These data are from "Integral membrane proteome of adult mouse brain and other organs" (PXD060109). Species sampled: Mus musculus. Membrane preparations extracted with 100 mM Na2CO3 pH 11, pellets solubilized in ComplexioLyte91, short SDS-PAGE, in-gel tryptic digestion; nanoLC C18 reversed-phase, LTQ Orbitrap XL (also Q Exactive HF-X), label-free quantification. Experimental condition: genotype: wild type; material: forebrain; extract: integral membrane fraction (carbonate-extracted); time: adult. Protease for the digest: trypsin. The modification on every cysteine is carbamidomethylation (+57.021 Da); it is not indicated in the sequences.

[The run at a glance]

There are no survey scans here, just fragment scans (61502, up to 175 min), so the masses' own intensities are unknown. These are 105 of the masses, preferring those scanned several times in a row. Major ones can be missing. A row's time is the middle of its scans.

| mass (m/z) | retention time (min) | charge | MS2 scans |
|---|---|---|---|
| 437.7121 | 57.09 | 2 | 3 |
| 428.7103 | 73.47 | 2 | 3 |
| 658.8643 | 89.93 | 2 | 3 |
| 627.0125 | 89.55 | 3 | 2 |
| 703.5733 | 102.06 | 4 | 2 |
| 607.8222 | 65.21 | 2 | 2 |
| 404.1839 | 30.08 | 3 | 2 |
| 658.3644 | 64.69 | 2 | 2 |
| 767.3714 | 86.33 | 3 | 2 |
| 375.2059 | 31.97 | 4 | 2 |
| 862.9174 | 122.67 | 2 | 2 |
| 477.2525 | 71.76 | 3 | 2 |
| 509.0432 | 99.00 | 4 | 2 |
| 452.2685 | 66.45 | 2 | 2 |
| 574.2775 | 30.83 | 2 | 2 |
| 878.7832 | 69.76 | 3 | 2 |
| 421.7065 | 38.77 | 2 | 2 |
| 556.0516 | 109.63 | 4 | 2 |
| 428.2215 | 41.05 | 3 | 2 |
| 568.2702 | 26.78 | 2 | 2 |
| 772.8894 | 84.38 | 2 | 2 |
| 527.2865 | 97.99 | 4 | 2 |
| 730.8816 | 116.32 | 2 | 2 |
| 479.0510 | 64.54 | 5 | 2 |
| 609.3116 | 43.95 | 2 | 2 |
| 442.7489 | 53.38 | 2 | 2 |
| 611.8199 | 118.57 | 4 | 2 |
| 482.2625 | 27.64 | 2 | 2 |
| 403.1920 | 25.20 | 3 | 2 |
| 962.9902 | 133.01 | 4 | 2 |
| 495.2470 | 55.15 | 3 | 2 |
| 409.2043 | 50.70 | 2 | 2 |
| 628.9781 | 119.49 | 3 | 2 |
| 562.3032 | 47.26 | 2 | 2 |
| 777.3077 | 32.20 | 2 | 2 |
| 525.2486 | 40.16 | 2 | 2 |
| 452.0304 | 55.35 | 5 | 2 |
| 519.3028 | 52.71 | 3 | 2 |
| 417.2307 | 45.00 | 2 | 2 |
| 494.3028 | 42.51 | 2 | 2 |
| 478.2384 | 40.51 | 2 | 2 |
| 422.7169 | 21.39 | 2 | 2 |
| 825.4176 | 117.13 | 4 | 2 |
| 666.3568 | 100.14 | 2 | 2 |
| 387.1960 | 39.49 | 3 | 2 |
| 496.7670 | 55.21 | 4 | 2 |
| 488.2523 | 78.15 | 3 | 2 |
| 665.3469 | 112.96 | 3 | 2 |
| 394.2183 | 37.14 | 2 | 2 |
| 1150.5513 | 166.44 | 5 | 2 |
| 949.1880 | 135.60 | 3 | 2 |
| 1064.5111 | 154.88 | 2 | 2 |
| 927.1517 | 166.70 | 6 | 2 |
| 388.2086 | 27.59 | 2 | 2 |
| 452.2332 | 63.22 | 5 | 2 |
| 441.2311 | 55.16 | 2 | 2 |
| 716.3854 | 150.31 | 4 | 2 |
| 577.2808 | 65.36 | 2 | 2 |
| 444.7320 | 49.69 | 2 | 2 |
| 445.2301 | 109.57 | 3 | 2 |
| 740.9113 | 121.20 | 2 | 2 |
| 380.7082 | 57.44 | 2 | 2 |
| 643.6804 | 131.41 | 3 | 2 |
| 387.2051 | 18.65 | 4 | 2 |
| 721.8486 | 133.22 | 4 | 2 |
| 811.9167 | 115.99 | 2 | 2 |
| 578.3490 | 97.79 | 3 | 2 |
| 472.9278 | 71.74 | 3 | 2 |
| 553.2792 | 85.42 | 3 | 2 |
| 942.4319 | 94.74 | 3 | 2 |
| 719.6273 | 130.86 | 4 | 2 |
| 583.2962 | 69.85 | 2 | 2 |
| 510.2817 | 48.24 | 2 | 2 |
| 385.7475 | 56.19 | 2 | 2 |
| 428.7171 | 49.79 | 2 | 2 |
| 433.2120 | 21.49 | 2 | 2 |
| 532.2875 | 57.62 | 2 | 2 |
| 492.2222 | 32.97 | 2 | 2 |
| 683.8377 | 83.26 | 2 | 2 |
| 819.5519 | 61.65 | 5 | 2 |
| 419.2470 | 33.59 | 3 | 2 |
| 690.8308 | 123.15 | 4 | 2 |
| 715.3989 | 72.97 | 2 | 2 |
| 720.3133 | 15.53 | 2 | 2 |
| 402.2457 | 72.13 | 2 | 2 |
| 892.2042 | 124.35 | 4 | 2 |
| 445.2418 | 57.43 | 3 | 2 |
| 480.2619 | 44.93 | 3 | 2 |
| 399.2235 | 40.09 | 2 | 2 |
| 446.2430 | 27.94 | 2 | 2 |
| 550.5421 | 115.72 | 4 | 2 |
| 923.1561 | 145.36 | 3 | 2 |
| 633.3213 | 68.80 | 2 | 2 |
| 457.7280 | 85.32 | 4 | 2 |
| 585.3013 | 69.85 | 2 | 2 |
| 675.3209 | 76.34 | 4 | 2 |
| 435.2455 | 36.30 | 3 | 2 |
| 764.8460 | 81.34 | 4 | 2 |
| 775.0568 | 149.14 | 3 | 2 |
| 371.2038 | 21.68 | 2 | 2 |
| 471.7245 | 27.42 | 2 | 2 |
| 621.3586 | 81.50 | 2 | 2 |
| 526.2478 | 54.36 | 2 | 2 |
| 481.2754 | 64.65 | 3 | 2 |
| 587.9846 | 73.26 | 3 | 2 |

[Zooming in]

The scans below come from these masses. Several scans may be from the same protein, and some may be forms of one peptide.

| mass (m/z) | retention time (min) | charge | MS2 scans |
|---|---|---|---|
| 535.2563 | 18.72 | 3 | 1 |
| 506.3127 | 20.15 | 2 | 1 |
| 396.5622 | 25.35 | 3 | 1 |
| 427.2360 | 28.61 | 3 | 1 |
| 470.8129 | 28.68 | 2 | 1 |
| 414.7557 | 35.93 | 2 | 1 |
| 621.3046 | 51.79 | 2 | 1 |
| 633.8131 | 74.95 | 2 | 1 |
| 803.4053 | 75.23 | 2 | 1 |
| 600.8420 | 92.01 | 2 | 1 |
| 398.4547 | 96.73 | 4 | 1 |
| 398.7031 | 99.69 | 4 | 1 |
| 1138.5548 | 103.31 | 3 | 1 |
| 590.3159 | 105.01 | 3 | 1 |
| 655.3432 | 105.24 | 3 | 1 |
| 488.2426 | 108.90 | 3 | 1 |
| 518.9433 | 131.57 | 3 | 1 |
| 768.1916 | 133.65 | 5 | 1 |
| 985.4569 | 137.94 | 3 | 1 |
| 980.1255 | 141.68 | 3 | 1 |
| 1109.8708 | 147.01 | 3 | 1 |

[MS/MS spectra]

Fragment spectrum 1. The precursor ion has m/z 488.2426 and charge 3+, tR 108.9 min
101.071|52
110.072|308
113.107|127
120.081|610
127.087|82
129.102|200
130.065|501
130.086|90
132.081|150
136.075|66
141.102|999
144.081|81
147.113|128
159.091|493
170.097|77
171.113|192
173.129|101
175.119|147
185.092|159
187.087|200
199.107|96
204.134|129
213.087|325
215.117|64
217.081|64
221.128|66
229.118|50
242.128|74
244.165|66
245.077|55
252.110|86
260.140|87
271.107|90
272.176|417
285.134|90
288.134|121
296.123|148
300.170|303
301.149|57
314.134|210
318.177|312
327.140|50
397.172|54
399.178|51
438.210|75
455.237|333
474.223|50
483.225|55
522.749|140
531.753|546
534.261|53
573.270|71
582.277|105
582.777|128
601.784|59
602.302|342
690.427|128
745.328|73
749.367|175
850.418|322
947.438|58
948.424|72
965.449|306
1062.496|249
Ions assigned:
110.072  imm. H
120.081  imm. F
129.102  y1-H2O+
130.086  y1-NH3+
147.113  y1+
159.091  imm. W
171.113  int. TP-CO
185.092  int. PD-CO
199.107  int. TP
204.134  y2+
213.087  int. PD
217.081  int. DT
252.110  int. HN
260.140  int. WT-CO
272.176  a2+
285.134  int. FH
288.134  int. WT
296.123  int. TPD-H2O
300.170  b2+
301.149  y3-NH3+
314.134  int. TPD
318.177  y3+
399.178  int. FHN
438.210  y4-NH3+
455.237  y4+
474.223  y8-H2O++
483.225  y8++
522.749  y9-H2O++
531.753  y9++
573.270  b9++
582.277  y10++
582.777  y10++ isotope
602.302  y5+
745.328  int. PDTFFH
749.367  y6+
850.418  y7+
947.438  y8-H2O+
948.424  y8-NH3+
965.449  y8+
1062.496  y9+
Best match: IWTPDTFFHNGK
Chance of being right: 99%
Source protein: Gamma-aminobutyric acid receptor subunit alpha-1 (Gabra1, P62812) (or a close relative)

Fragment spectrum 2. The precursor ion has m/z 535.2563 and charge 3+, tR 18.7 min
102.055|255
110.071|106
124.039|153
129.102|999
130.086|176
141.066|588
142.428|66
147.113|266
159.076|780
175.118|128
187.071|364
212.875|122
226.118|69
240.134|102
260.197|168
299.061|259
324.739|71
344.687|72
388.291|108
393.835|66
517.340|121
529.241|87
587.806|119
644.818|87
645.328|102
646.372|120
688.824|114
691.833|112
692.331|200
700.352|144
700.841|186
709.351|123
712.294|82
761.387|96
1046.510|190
Ions assigned:
102.055  imm. E
129.102  y1-H2O+
130.086  y1-NH3+
147.113  y1+
159.076  a2+
187.071  b2+
260.197  y2+
388.291  y3+
587.806  y10++
646.372  y5+
700.841  y12-NH3++
709.351  y12++
712.294  b7-NH3+
1046.510  y9+
Best match: GEENKGNNDEEKLK
Chance of being right: 99%
Source protein: Inositol 1,4,5-trisphosphate receptor 1 (Itpr1, A0A1D5RLA1)

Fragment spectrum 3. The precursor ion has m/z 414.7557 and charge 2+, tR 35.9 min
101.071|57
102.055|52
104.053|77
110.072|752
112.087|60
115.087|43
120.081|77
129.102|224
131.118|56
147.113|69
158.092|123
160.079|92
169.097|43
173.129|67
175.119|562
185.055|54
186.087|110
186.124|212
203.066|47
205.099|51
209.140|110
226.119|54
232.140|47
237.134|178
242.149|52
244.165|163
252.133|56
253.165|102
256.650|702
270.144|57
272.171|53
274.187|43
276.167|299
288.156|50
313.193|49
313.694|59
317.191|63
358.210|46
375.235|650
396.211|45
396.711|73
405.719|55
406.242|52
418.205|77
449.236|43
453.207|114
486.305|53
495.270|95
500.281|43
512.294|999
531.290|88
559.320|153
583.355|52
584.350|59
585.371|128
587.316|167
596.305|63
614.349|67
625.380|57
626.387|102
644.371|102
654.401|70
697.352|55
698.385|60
Ions assigned:
102.055  imm. E
112.087  imm. R-NH3
158.092  y1-NH3+
175.119  y1+
253.165  b2-NH3+
317.191  y3+
358.210  y6++
406.242  p-NH3++
559.320  y5+
583.355  b5+
654.401  b6+
698.385  y6-NH3+
Best match: LRLEAAR
Chance of being right: 80%
Also possible: other (confidence 20%)

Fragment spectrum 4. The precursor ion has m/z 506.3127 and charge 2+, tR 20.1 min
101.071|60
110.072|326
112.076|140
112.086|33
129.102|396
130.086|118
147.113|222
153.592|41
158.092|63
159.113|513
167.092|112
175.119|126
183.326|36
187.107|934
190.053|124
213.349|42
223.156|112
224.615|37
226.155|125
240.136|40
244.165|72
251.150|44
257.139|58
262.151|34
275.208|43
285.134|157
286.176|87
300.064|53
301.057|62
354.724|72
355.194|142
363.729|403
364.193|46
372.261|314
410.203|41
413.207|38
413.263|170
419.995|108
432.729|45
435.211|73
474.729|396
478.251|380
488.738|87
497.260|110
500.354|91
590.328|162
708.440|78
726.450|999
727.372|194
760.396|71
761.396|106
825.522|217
Ions assigned:
129.102  y1-H2O+
130.086  y1-NH3+
147.113  y1+
159.113  a2+
187.107  b2+
226.155  int. KP
275.208  y2+
286.176  b3+
354.724  y6-H2O++
355.194  int. PEK
363.729  y6++
372.261  y3+
413.263  y7++
500.354  y4+
708.440  y6-H2O+
726.450  y6+
825.522  y7+
Best match: SVVPEKPKK
Chance of being right: 99%
Source protein: Gamma-aminobutyric acid receptor subunit alpha-1 (Gabra1, P62812)

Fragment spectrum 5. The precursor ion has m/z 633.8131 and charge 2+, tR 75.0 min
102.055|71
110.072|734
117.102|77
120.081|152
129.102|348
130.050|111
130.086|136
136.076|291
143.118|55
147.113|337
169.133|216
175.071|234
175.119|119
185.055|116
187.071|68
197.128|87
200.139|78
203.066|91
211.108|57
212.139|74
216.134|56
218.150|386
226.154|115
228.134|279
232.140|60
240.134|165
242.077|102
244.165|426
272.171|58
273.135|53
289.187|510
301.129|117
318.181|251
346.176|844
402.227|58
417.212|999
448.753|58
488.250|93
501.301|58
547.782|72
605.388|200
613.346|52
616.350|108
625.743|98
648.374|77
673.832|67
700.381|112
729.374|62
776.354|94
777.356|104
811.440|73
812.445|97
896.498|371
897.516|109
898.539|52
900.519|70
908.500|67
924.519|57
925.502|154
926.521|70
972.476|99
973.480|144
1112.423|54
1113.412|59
Ions assigned: none
Best match: unidentified

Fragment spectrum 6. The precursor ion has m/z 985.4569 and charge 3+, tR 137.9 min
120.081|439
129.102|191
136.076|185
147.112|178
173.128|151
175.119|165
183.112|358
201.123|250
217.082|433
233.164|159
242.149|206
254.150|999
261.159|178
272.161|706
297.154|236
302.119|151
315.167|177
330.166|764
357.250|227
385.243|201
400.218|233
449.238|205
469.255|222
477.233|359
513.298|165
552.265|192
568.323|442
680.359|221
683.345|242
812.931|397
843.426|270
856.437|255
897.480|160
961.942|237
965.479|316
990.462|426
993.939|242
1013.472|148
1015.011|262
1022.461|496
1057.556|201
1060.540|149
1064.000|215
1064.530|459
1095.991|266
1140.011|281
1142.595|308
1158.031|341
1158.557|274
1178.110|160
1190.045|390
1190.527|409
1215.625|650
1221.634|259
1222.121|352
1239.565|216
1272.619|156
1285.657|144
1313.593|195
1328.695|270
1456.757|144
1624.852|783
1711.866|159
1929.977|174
Ions assigned:
120.081  imm. F
136.076  imm. Y
175.119  y1+
217.082  b2+
254.150  int. GPV
330.166  b3+
449.238  y7++
469.255  y3+
477.233  b4+
568.323  y4+
683.345  y5+
897.480  y7+
961.942  y16-CH4SO++
990.462  y17-CH4SO++
993.939  y16++
1022.461  y17++
1060.540  y8+
1095.991  y18++
1158.031  y20-CH4SO++
1190.045  y20++
1239.565  y21++
1272.619  y10-CH4SO+
Best match: TDIFVTSFGPVSDHDM[Oxidation]EYTIDVFFR
Chance of being right: 99%
Source protein: Gamma-aminobutyric acid receptor subunit alpha-1 (Gabra1, P62812)

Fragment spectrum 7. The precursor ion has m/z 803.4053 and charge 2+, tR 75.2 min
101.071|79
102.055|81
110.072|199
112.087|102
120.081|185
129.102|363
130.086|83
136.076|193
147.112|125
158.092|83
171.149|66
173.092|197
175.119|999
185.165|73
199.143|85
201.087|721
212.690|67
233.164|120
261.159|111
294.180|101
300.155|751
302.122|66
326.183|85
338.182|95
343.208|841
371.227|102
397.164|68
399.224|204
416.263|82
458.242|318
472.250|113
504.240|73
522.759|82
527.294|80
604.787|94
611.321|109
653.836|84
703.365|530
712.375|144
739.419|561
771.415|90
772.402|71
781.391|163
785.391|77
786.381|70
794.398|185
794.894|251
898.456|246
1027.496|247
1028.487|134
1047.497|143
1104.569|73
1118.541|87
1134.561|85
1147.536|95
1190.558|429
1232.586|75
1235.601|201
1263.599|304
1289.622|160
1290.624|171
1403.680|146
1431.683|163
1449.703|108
Ions assigned:
102.055  imm. E
112.087  imm. R-NH3
136.076  imm. Y
158.092  y1-NH3+
171.149  int. VV-CO
173.092  a2+
175.119  y1+
199.143  int. VV
201.087  b2+
300.155  b3+
326.183  y3-NH3+
343.208  y3+
371.227  a4+
399.224  b4+
458.242  y7++
472.250  y4+
522.759  y8++
611.321  y5-NH3+
653.836  y10++
703.365  y11++
712.375  y6-NH3+
794.398  p-H2O++
794.894  p-NH3++
898.456  y7-NH3+
1027.496  y8-NH3+
1134.561  b9+
1190.558  y9-NH3+
1235.601  a10+
1263.599  b10+
1289.622  y10-NH3+
1290.624  y10-NH3+ isotope
1431.683  b12+
Best match: AEVVYEWTREPAR
Chance of being right: 99%
Source protein: Gamma-aminobutyric acid receptor subunit alpha-1 (Gabra1, P62812)

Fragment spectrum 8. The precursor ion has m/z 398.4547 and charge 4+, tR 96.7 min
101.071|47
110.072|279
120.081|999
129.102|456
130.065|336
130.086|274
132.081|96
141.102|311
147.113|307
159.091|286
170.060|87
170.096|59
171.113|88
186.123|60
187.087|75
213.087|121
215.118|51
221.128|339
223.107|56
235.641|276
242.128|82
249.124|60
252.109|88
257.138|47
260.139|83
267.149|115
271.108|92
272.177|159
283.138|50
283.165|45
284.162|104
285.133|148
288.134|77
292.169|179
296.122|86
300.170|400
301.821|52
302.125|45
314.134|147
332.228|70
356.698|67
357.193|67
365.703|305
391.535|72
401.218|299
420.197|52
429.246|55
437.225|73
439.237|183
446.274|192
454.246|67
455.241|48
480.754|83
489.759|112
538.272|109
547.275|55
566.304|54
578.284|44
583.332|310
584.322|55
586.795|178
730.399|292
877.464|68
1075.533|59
Compared with scan 1, the neutral mass is about 128.08 Da heavier. Shared peaks include that scan's b2+ and y1+. Shifted by that mass, divided by the ion's charge: that scan's y4+ to 583.332 (y5+ here), y5+ to 730.399 (y6+ here), y6+ to 877.464 (y7+ here), y8++ to 547.275 (y9++ here).
Ions assigned:
110.072  imm. H
120.081  imm. F
129.102  y1-H2O+
130.086  y1-NH3+
147.113  y1+
159.091  imm. W
186.123  int. GK
213.087  int. PD
221.128  int. TF-CO
249.124  int. TF
252.109  int. HN
257.138  int. FH-CO
260.139  int. WT-CO
272.177  a2+
285.133  int. FH
288.134  int. WT
292.169  y5++
296.122  int. TPD-H2O
300.170  b2+
314.134  int. TPD
332.228  y3+
357.193  y6-NH3++
365.703  y6++
401.218  b3+
429.246  y4-NH3+
437.225  int. HNGK
439.237  y7++
446.274  y4+
480.754  y8-H2O++
489.759  y8++
538.272  y9-H2O++
547.275  y9++
566.304  y5-NH3+
583.332  y5+
586.795  y10-H2O++
730.399  y6+
877.464  y7+
1075.533  y9-H2O+
Best match: IWTPDTFFHNGKK
Chance of being right: 90%
Source protein: Gamma-aminobutyric acid receptor subunit alpha-1 (Gabra1, P62812) (or a close relative)

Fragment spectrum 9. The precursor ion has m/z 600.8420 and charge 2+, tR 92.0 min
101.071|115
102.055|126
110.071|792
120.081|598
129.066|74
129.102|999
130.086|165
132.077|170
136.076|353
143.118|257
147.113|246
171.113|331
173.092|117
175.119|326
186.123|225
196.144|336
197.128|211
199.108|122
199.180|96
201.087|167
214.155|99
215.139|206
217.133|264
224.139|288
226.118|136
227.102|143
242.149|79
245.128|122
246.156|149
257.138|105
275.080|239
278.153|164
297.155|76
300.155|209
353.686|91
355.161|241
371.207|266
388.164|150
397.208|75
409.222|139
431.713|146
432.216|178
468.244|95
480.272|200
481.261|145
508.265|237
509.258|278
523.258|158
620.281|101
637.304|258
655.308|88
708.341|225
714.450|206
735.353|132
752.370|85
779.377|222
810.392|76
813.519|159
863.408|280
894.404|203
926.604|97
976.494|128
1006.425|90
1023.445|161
Ions assigned:
129.102  y1-H2O+
130.086  y1-NH3+
147.113  y1+
275.080  b2+
388.164  b3+
714.450  y7+
813.519  y8+
926.604  y9+
Best match: NCLVGANLLVK
Chance of being right: 90%
Source protein: NT-3 growth factor receptor (Ntrk3, Q6VNS1)

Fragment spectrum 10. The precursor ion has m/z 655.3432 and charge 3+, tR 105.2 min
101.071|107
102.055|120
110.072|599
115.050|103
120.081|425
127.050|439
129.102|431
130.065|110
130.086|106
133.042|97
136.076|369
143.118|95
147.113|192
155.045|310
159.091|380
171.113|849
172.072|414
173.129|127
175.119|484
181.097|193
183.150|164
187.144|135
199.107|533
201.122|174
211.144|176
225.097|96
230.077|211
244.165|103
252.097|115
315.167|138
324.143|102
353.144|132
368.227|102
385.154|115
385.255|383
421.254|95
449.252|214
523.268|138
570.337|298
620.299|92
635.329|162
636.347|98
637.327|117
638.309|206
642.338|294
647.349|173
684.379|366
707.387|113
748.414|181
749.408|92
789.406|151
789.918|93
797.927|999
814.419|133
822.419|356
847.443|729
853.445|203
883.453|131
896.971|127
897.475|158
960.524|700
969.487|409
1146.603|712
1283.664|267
Ions assigned:
101.071  imm. Q
110.072  imm. H
136.076  imm. Y
155.045  b2-NH3+
159.091  imm. W
171.113  int. PT-CO
172.072  b2+
175.119  y1+
181.097  int. PT-H2O
183.150  int. PL-CO
199.107  int. PT
211.144  int. PL
252.097  b3-NH3+
324.143  int. HW
353.144  b4-NH3+
368.227  y3-NH3+
385.255  y3+
449.252  int. PTLH
570.337  y5+
635.329  int. PTLHW
642.338  y10++
647.349  int. PTPTLH
684.379  y6+
748.414  int. PTLHWL
749.408  y12++
789.406  y13-NH3++
797.927  y13++
847.443  y7+
896.971  y15++
897.475  y15++ isotope
960.524  y8+
1146.603  y9+
1283.664  y10+
Best match: GNPTPTLHWLYNGQPLR
Chance of being right: 99%
Source protein: NT-3 growth factor receptor (Ntrk3, Q6VNS1)

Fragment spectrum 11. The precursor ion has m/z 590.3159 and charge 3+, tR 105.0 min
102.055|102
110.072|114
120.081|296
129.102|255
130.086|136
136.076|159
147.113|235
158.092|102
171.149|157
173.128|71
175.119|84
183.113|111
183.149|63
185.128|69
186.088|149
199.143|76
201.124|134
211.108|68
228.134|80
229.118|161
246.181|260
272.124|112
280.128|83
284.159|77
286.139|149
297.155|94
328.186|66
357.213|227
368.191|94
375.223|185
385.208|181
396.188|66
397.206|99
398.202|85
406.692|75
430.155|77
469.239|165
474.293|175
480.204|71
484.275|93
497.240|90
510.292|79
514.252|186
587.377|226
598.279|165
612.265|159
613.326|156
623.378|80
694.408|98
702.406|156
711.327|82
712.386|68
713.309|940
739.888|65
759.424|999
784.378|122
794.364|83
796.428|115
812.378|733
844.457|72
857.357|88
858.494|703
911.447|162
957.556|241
Ions assigned: none
Best match: no peptide assigned

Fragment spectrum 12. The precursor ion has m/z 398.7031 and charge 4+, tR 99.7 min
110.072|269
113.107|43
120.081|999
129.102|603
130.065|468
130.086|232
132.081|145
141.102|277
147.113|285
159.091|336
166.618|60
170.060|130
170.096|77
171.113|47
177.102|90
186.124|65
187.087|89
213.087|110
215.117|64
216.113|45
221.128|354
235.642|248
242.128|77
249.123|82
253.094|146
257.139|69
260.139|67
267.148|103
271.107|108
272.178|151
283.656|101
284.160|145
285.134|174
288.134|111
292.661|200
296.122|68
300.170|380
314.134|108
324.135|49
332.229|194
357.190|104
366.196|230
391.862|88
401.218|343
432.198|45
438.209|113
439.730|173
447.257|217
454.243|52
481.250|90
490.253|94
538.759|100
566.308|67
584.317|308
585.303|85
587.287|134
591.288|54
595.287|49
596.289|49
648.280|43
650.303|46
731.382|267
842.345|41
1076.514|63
Relative to scan 8, this peptide measures about 0.99 Da heavier. The peaks in common include scan 8's b2+, b3+, y1+ and y3+. Shifted by that mass, divided by the ion's charge: scan 8's y4+ to 447.257, y5+ to 584.317, y5++ to 292.661, y6+ to 731.382, y6++ to 366.196.
Ions assigned:
110.072  imm. H
120.081  imm. F
129.102  y1-H2O+
130.086  y1-NH3+
147.113  y1+
159.091  imm. W
166.618  y3++
186.124  int. GK
213.087  int. PD
221.128  int. TF-CO
249.123  int. TF
253.094  int. HN[Deamidated]
257.139  int. FH-CO
260.139  int. WT-CO
272.178  a2+
285.134  int. FH
288.134  int. WT
292.661  y5++
296.122  int. TPD-H2O
300.170  b2+
314.134  int. TPD
332.229  y3+
366.196  y6++
401.218  b3+
438.209  int. HN[Deamidated]GK
439.730  y7++
447.257  y4+
481.250  y8-H2O++
490.253  y8++
538.759  y9-H2O++
584.317  y5+
587.287  y10-H2O++
595.287  b5-H2O+
596.289  y10++
731.382  y6+
1076.514  y9-H2O+
Best match: IWTPDTFFHN[Deamidated]GKK
Chance of being right: 99%
Source protein: Gamma-aminobutyric acid receptor subunit alpha-1 (Gabra1, P62812) (or a close relative)

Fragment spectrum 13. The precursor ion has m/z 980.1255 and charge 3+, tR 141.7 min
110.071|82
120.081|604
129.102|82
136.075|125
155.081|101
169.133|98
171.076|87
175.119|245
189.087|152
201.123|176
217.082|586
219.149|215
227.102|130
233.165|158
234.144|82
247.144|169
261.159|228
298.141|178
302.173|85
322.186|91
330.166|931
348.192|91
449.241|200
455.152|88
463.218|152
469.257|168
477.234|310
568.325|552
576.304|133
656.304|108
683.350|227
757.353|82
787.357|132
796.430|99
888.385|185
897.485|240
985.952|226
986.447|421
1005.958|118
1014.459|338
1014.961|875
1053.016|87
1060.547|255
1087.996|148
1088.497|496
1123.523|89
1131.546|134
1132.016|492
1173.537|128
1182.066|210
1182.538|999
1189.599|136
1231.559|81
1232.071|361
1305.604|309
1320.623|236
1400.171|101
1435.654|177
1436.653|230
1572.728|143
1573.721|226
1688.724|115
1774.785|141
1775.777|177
Relative to scan 6, the neutral mass is about 15.99 Da lighter. Shared peaks include that scan's b4+, y1+, y3+, y4+, y5+, y7+, y7++ and y8+. Moved by the same mass, divided by the ion's charge: scan 6's y16++ to 985.952, y17++ to 1014.459, y18++ to 1087.996, y21++ to 1231.559.
Ions assigned:
110.071  imm. H
120.081  imm. F
136.075  imm. Y
155.081  int. GP
175.119  y1+
189.087  a2+
201.123  int. VT
217.082  b2+
219.149  int. FV-CO
233.165  int. IF-CO
247.144  int. FV
261.159  int. IF
302.173  a3+
322.186  y2+
330.166  b3+
348.192  int. FVT
449.241  y7++
455.152  int. SDHD
469.257  y3+
477.234  b4+
568.325  y4+
576.304  b5+
683.350  y5+
796.430  y6+
897.485  y7+
985.952  y16++
986.447  y16++ isotope
1005.958  y17-NH3++
1014.459  y17++
1060.547  y8+
1087.996  y18++
1173.537  y20-NH3++
1189.599  y9+
1231.559  y21++
1320.623  y10+
1435.654  y11+
1436.653  y11+ isotope
1572.728  y12+
1573.721  y12+ isotope
1774.785  y14+
1775.777  y14+ isotope
Best match: TDIFVTSFGPVSDHDMEYTIDVFFR
Chance of being right: 99%
Source protein: Gamma-aminobutyric acid receptor subunit alpha-1 (Gabra1, P62812)

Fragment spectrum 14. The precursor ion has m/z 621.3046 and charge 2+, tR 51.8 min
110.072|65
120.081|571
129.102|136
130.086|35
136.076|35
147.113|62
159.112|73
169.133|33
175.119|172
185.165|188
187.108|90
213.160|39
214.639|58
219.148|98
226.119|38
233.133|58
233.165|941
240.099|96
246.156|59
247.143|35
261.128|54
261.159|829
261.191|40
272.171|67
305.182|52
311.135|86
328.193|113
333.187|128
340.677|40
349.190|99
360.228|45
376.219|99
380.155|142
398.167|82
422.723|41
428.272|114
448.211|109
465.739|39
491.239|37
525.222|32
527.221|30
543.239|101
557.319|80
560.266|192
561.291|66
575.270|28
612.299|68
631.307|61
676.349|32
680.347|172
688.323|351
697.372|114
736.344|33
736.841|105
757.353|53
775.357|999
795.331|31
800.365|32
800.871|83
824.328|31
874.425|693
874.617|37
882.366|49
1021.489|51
Ions assigned:
120.081  imm. F
175.119  y1+
240.099  b2+
272.171  y2+
311.135  b3+
340.677  y6-NH3++
349.190  y6++
380.155  b4-H2O+
398.167  b4+
422.723  y7++
428.272  y3+
527.221  b5-H2O+
612.299  p-H2O++
680.347  y6-NH3+
697.372  y6+
Best match: [Gln->pyro-Glu]-QQASFPGDRPR
Chance of being right: 99%
Source protein: Neurofascin (Nfasc, A0A087WPX3)

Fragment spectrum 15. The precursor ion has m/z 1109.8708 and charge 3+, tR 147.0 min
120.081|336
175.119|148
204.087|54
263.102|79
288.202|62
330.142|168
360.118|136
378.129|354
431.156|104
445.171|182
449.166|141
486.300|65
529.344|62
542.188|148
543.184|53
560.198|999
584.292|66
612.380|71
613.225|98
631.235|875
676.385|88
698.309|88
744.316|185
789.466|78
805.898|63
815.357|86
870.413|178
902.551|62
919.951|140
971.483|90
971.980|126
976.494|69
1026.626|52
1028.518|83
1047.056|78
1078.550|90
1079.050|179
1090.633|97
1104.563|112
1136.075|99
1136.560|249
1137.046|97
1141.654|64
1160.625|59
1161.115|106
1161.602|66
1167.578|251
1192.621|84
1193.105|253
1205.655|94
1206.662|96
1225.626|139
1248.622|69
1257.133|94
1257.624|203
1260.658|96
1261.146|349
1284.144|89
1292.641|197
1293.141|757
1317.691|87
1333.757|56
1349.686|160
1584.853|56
Ions assigned:
120.081  imm. F
175.119  y1+
263.102  int. FD
288.202  y2+
330.142  b3+
378.129  int. FDD
445.171  b4+
449.166  int. AFDD
529.344  y4+
542.188  b5-H2O+
560.198  b5+
612.380  y5-CH4SO+
613.225  b6-H2O+
631.235  b6+
676.385  y5+
744.316  b7+
789.466  y6+
815.357  b8+
902.551  y7+
971.483  y16++
971.980  y16++ isotope
1026.626  y9-CH4SO+
1078.550  y18++
1079.050  y18++ isotope
1090.633  y9+
1136.075  y19++
1141.654  y10-CH4SO+
1205.655  y10+
1206.662  y10+ isotope
1248.622  y21-NH3++
1257.133  y21++
1257.624  y21++ isotope
1284.144  y22-NH3++
1292.641  y22++
1333.757  y11+
Best match: [Gln->pyro-Glu]-QAFDDAIAELDTLNEDSYKDSTLIM[Oxidation]QLLR
Chance of being right: 99%
Source protein: 14-3-3 protein eta (Ywhah, P68510)

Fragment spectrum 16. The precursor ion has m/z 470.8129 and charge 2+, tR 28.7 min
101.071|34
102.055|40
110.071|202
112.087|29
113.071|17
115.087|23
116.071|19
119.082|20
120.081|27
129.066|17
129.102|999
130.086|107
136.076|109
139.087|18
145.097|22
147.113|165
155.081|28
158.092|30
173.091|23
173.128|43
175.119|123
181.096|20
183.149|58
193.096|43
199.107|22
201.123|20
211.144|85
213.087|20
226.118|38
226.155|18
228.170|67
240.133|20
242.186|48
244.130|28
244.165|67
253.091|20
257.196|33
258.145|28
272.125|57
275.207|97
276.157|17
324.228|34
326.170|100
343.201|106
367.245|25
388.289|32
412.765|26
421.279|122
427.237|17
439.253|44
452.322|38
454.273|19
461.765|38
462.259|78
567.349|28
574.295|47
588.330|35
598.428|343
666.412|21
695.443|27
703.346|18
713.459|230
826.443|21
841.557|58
Ions assigned:
129.102  y1-H2O+
130.086  y1-NH3+
147.113  y1+
211.144  b2-NH3+
228.170  b2+
257.196  y2-H2O+
275.207  y2+
324.228  int. PLI
326.170  b3-NH3+
343.201  b3+
388.289  y3+
412.765  y7-NH3++
421.279  y7++
439.253  int. DPLI
452.322  int. PLIK
598.428  y5+
666.412  b6+
695.443  y6-H2O+
713.459  y6+
841.557  y7+
Best match: VKDPLIKK
Chance of being right: 99%
Source protein: Gamma-aminobutyric acid receptor subunit alpha-1 (Gabra1, P62812)

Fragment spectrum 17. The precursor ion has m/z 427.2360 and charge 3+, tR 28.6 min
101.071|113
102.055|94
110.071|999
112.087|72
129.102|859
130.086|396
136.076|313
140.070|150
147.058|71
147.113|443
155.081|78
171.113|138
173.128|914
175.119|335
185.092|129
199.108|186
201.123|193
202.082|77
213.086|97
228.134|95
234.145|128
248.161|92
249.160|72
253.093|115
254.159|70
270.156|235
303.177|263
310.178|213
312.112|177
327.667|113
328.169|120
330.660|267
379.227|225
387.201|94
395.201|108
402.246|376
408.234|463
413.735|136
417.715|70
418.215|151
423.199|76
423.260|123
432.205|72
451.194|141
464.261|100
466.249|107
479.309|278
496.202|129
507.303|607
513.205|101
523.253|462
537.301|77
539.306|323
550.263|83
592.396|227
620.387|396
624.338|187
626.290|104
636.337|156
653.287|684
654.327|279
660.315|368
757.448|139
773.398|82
Ions assigned: none
Best match: none found

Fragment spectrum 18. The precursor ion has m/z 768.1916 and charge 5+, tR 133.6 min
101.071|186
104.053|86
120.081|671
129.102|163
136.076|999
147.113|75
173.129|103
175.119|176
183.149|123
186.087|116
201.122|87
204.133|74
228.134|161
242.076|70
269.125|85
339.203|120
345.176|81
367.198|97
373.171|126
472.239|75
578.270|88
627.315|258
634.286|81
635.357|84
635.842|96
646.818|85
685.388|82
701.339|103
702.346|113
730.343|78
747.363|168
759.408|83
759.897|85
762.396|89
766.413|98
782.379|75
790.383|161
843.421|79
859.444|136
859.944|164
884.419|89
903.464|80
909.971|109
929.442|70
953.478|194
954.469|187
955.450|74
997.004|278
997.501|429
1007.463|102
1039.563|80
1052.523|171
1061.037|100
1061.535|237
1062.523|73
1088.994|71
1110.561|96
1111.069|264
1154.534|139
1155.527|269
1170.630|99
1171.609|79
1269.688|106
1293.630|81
Ions assigned:
101.071  imm. Q
104.053  imm. M
120.081  imm. F
136.076  imm. Y
173.129  int. TV-CO
175.119  y1+
186.087  int. GQ
201.122  int. TV
228.134  b2+
373.171  int. DSGI
634.286  b5+
635.357  y10++
730.343  b6-NH3+
747.363  b6+
766.413  y12++
843.421  b7-NH3+
859.444  y14++
859.944  y14++ isotope
909.971  y15++
953.478  y16++
997.004  y17++
997.501  y17++ isotope
1039.563  y8+
1052.523  y18-NH3++
1061.037  y18++
1061.535  y18++ isotope
1110.561  y19++
1170.630  y9+
1269.688  y10+
Best match: LNQYDLLGQTVDSGIVQSSTGEYVVMTTHFHLKR
Chance of being right: 90%
Source protein: Gamma-aminobutyric acid receptor subunit alpha-1 (Gabra1, P62812)

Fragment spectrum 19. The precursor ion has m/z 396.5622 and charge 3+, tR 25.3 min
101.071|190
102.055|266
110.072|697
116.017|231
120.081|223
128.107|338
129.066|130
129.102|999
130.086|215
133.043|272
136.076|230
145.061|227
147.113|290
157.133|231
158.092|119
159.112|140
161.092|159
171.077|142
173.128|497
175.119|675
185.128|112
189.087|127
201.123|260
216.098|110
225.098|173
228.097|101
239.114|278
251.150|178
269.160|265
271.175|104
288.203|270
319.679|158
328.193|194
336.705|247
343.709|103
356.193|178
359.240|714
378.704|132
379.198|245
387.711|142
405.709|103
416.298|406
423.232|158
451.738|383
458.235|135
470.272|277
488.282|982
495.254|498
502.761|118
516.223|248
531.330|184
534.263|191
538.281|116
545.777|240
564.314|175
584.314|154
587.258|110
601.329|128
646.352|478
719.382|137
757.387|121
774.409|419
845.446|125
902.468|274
Ions assigned:
102.055  imm. E
129.102  b2++
158.092  y1-NH3+
175.119  y1+
271.175  y2-NH3+
288.203  y2+
359.240  y3+
470.272  y4-H2O+
488.282  y4+
601.329  b5+
Best match: KKTENVEALR
Chance of being right: 99%
Source protein: Cholesterol transporter ABCA5 (Abca5, Q8K448)

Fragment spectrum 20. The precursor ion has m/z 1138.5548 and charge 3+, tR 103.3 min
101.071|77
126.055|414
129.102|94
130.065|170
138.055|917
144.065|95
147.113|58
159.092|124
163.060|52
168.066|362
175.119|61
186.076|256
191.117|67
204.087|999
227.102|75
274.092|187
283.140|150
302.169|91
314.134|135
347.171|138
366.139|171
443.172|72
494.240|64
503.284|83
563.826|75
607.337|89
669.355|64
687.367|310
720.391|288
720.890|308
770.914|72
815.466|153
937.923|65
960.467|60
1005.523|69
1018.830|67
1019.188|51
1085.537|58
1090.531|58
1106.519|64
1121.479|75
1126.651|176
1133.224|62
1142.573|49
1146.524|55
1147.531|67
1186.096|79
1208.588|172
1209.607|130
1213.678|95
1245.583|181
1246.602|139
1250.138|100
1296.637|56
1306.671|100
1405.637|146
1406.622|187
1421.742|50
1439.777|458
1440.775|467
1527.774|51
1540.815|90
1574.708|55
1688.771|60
Ions assigned:
101.071  imm. Q
129.102  y1-H2O+
147.113  y1+
159.092  imm. W
191.117  a2+
283.140  int. PAN
314.134  int. PES
347.171  b3+
443.172  int. CPAN
494.240  b4+
503.284  y5+
563.826  y11++
607.337  y12++
669.355  y7-H2O+
687.367  y7+
720.391  y14++
720.890  y14++ isotope
770.914  y15++
815.466  y8+
960.467  b8+
1126.651  y11+
1146.524  b10+
1147.531  b10+ isotope
1213.678  y12+
1245.583  b11+
1405.637  b12+
1439.777  y14+
1440.775  y14+ isotope
1540.815  y15+
Best match: AFQFVETHGEVCPANWTPESPTIKPSPTASK
Chance of being right: 90%
Source protein: Thioredoxin-dependent peroxide reductase, mitochondrial (Prdx3, P20108)

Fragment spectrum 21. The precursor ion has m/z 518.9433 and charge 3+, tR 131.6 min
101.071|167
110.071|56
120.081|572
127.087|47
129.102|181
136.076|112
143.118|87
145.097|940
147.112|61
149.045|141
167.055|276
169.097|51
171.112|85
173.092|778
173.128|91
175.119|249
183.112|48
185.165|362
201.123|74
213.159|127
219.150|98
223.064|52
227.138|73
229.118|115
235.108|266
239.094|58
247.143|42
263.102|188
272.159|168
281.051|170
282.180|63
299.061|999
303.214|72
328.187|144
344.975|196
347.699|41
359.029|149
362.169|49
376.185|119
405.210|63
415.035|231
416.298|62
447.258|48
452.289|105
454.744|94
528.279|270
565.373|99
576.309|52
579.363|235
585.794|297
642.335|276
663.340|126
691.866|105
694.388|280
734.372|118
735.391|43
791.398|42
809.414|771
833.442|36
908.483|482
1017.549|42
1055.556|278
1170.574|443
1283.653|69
Ions assigned:
120.081  imm. F
136.076  imm. Y
143.118  int. AV-CO
145.097  a2+
171.112  int. AV
173.092  b2+
175.119  y1+
185.165  int. VL-CO
201.123  int. LD-CO
213.159  int. VL
219.150  int. FV-CO
229.118  int. LD
235.108  int. DF-CO
247.143  int. FV
263.102  int. DF
272.159  b3+
303.214  y2+
328.187  int. VLD
347.699  y5++
362.169  int. DFV
376.185  int. LDF
405.210  y6++
416.298  y3+
454.744  y7++
528.279  y8++
579.363  y4+
585.794  y9++
642.335  y10++
691.866  y11++
694.388  y5+
791.398  y6-H2O+
809.414  y6+
908.483  y7+
1055.556  y8+
1170.574  y9+
1283.653  y10+
Best match: TAVLDFVDDYLKR
Chance of being right: 99%
Source protein: Syntaxin-18 (Stx18, Q8VDS8)

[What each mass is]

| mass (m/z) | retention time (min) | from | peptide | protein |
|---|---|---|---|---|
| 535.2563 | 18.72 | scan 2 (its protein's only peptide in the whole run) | GEENKGNNDEEKLK | Itpr1 (rests on one peptide) |
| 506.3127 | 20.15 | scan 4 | SVVPEKPKK | Gabra1 |
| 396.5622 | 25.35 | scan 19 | KKTENVEALR | Abca5 |
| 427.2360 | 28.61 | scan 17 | no label | - |
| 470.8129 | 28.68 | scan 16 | VKDPLIKK | Gabra1 |
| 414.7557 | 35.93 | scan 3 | LRLEAAR (uncertain) | - |
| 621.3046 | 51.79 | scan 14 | [Gln->pyro-Glu]-QQASFPGDRPR | Nfasc |
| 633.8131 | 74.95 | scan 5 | no label | - |
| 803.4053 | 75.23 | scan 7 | AEVVYEWTREPAR | Gabra1 |
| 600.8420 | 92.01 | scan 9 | NCLVGANLLVK | Ntrk3 |
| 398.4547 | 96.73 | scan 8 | IWTPDTFFHNGKK | Gabra1 (or a close relative) |
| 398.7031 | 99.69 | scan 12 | IWTPDTFFHN[Deamidated]GKK | Gabra1 (or a close relative) |
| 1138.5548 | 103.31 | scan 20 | AFQFVETHGEVCPANWTPESPTIKPSPTASK | Prdx3 |
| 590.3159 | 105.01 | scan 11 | no label | - |
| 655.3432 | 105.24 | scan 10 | GNPTPTLHWLYNGQPLR | Ntrk3 |
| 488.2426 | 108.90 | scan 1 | IWTPDTFFHNGK | Gabra1 (or a close relative) |
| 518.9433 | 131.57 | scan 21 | TAVLDFVDDYLKR | Stx18 |
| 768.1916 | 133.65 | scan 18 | LNQYDLLGQTVDSGIVQSSTGEYVVMTTHFHLKR | Gabra1 |
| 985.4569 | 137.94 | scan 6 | TDIFVTSFGPVSDHDM[Oxidation]EYTIDVFFR | Gabra1 |
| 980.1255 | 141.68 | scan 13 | TDIFVTSFGPVSDHDMEYTIDVFFR | Gabra1 |
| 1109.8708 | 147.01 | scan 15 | [Gln->pyro-Glu]-QAFDDAIAELDTLNEDSYKDSTLIM[Oxidation]QLLR | Ywhah |

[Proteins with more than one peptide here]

- Scans 1, 4, 6, 7, 8, 12, 13, 16 and 18: 7 peptides of Gamma-aminobutyric acid receptor subunit alpha-1 (Gabra1, P62812). These scans cover residues 69-93, 120-132, 191-203, 214-247 and 347-363 of its 455 residues. 2 of the peptides could also come from a close relative.
- Scans 9 and 10: 2 peptides of NT-3 growth factor receptor (Ntrk3, Q6VNS1). These scans cover residues 327-343 and 684-694 of its 825 residues.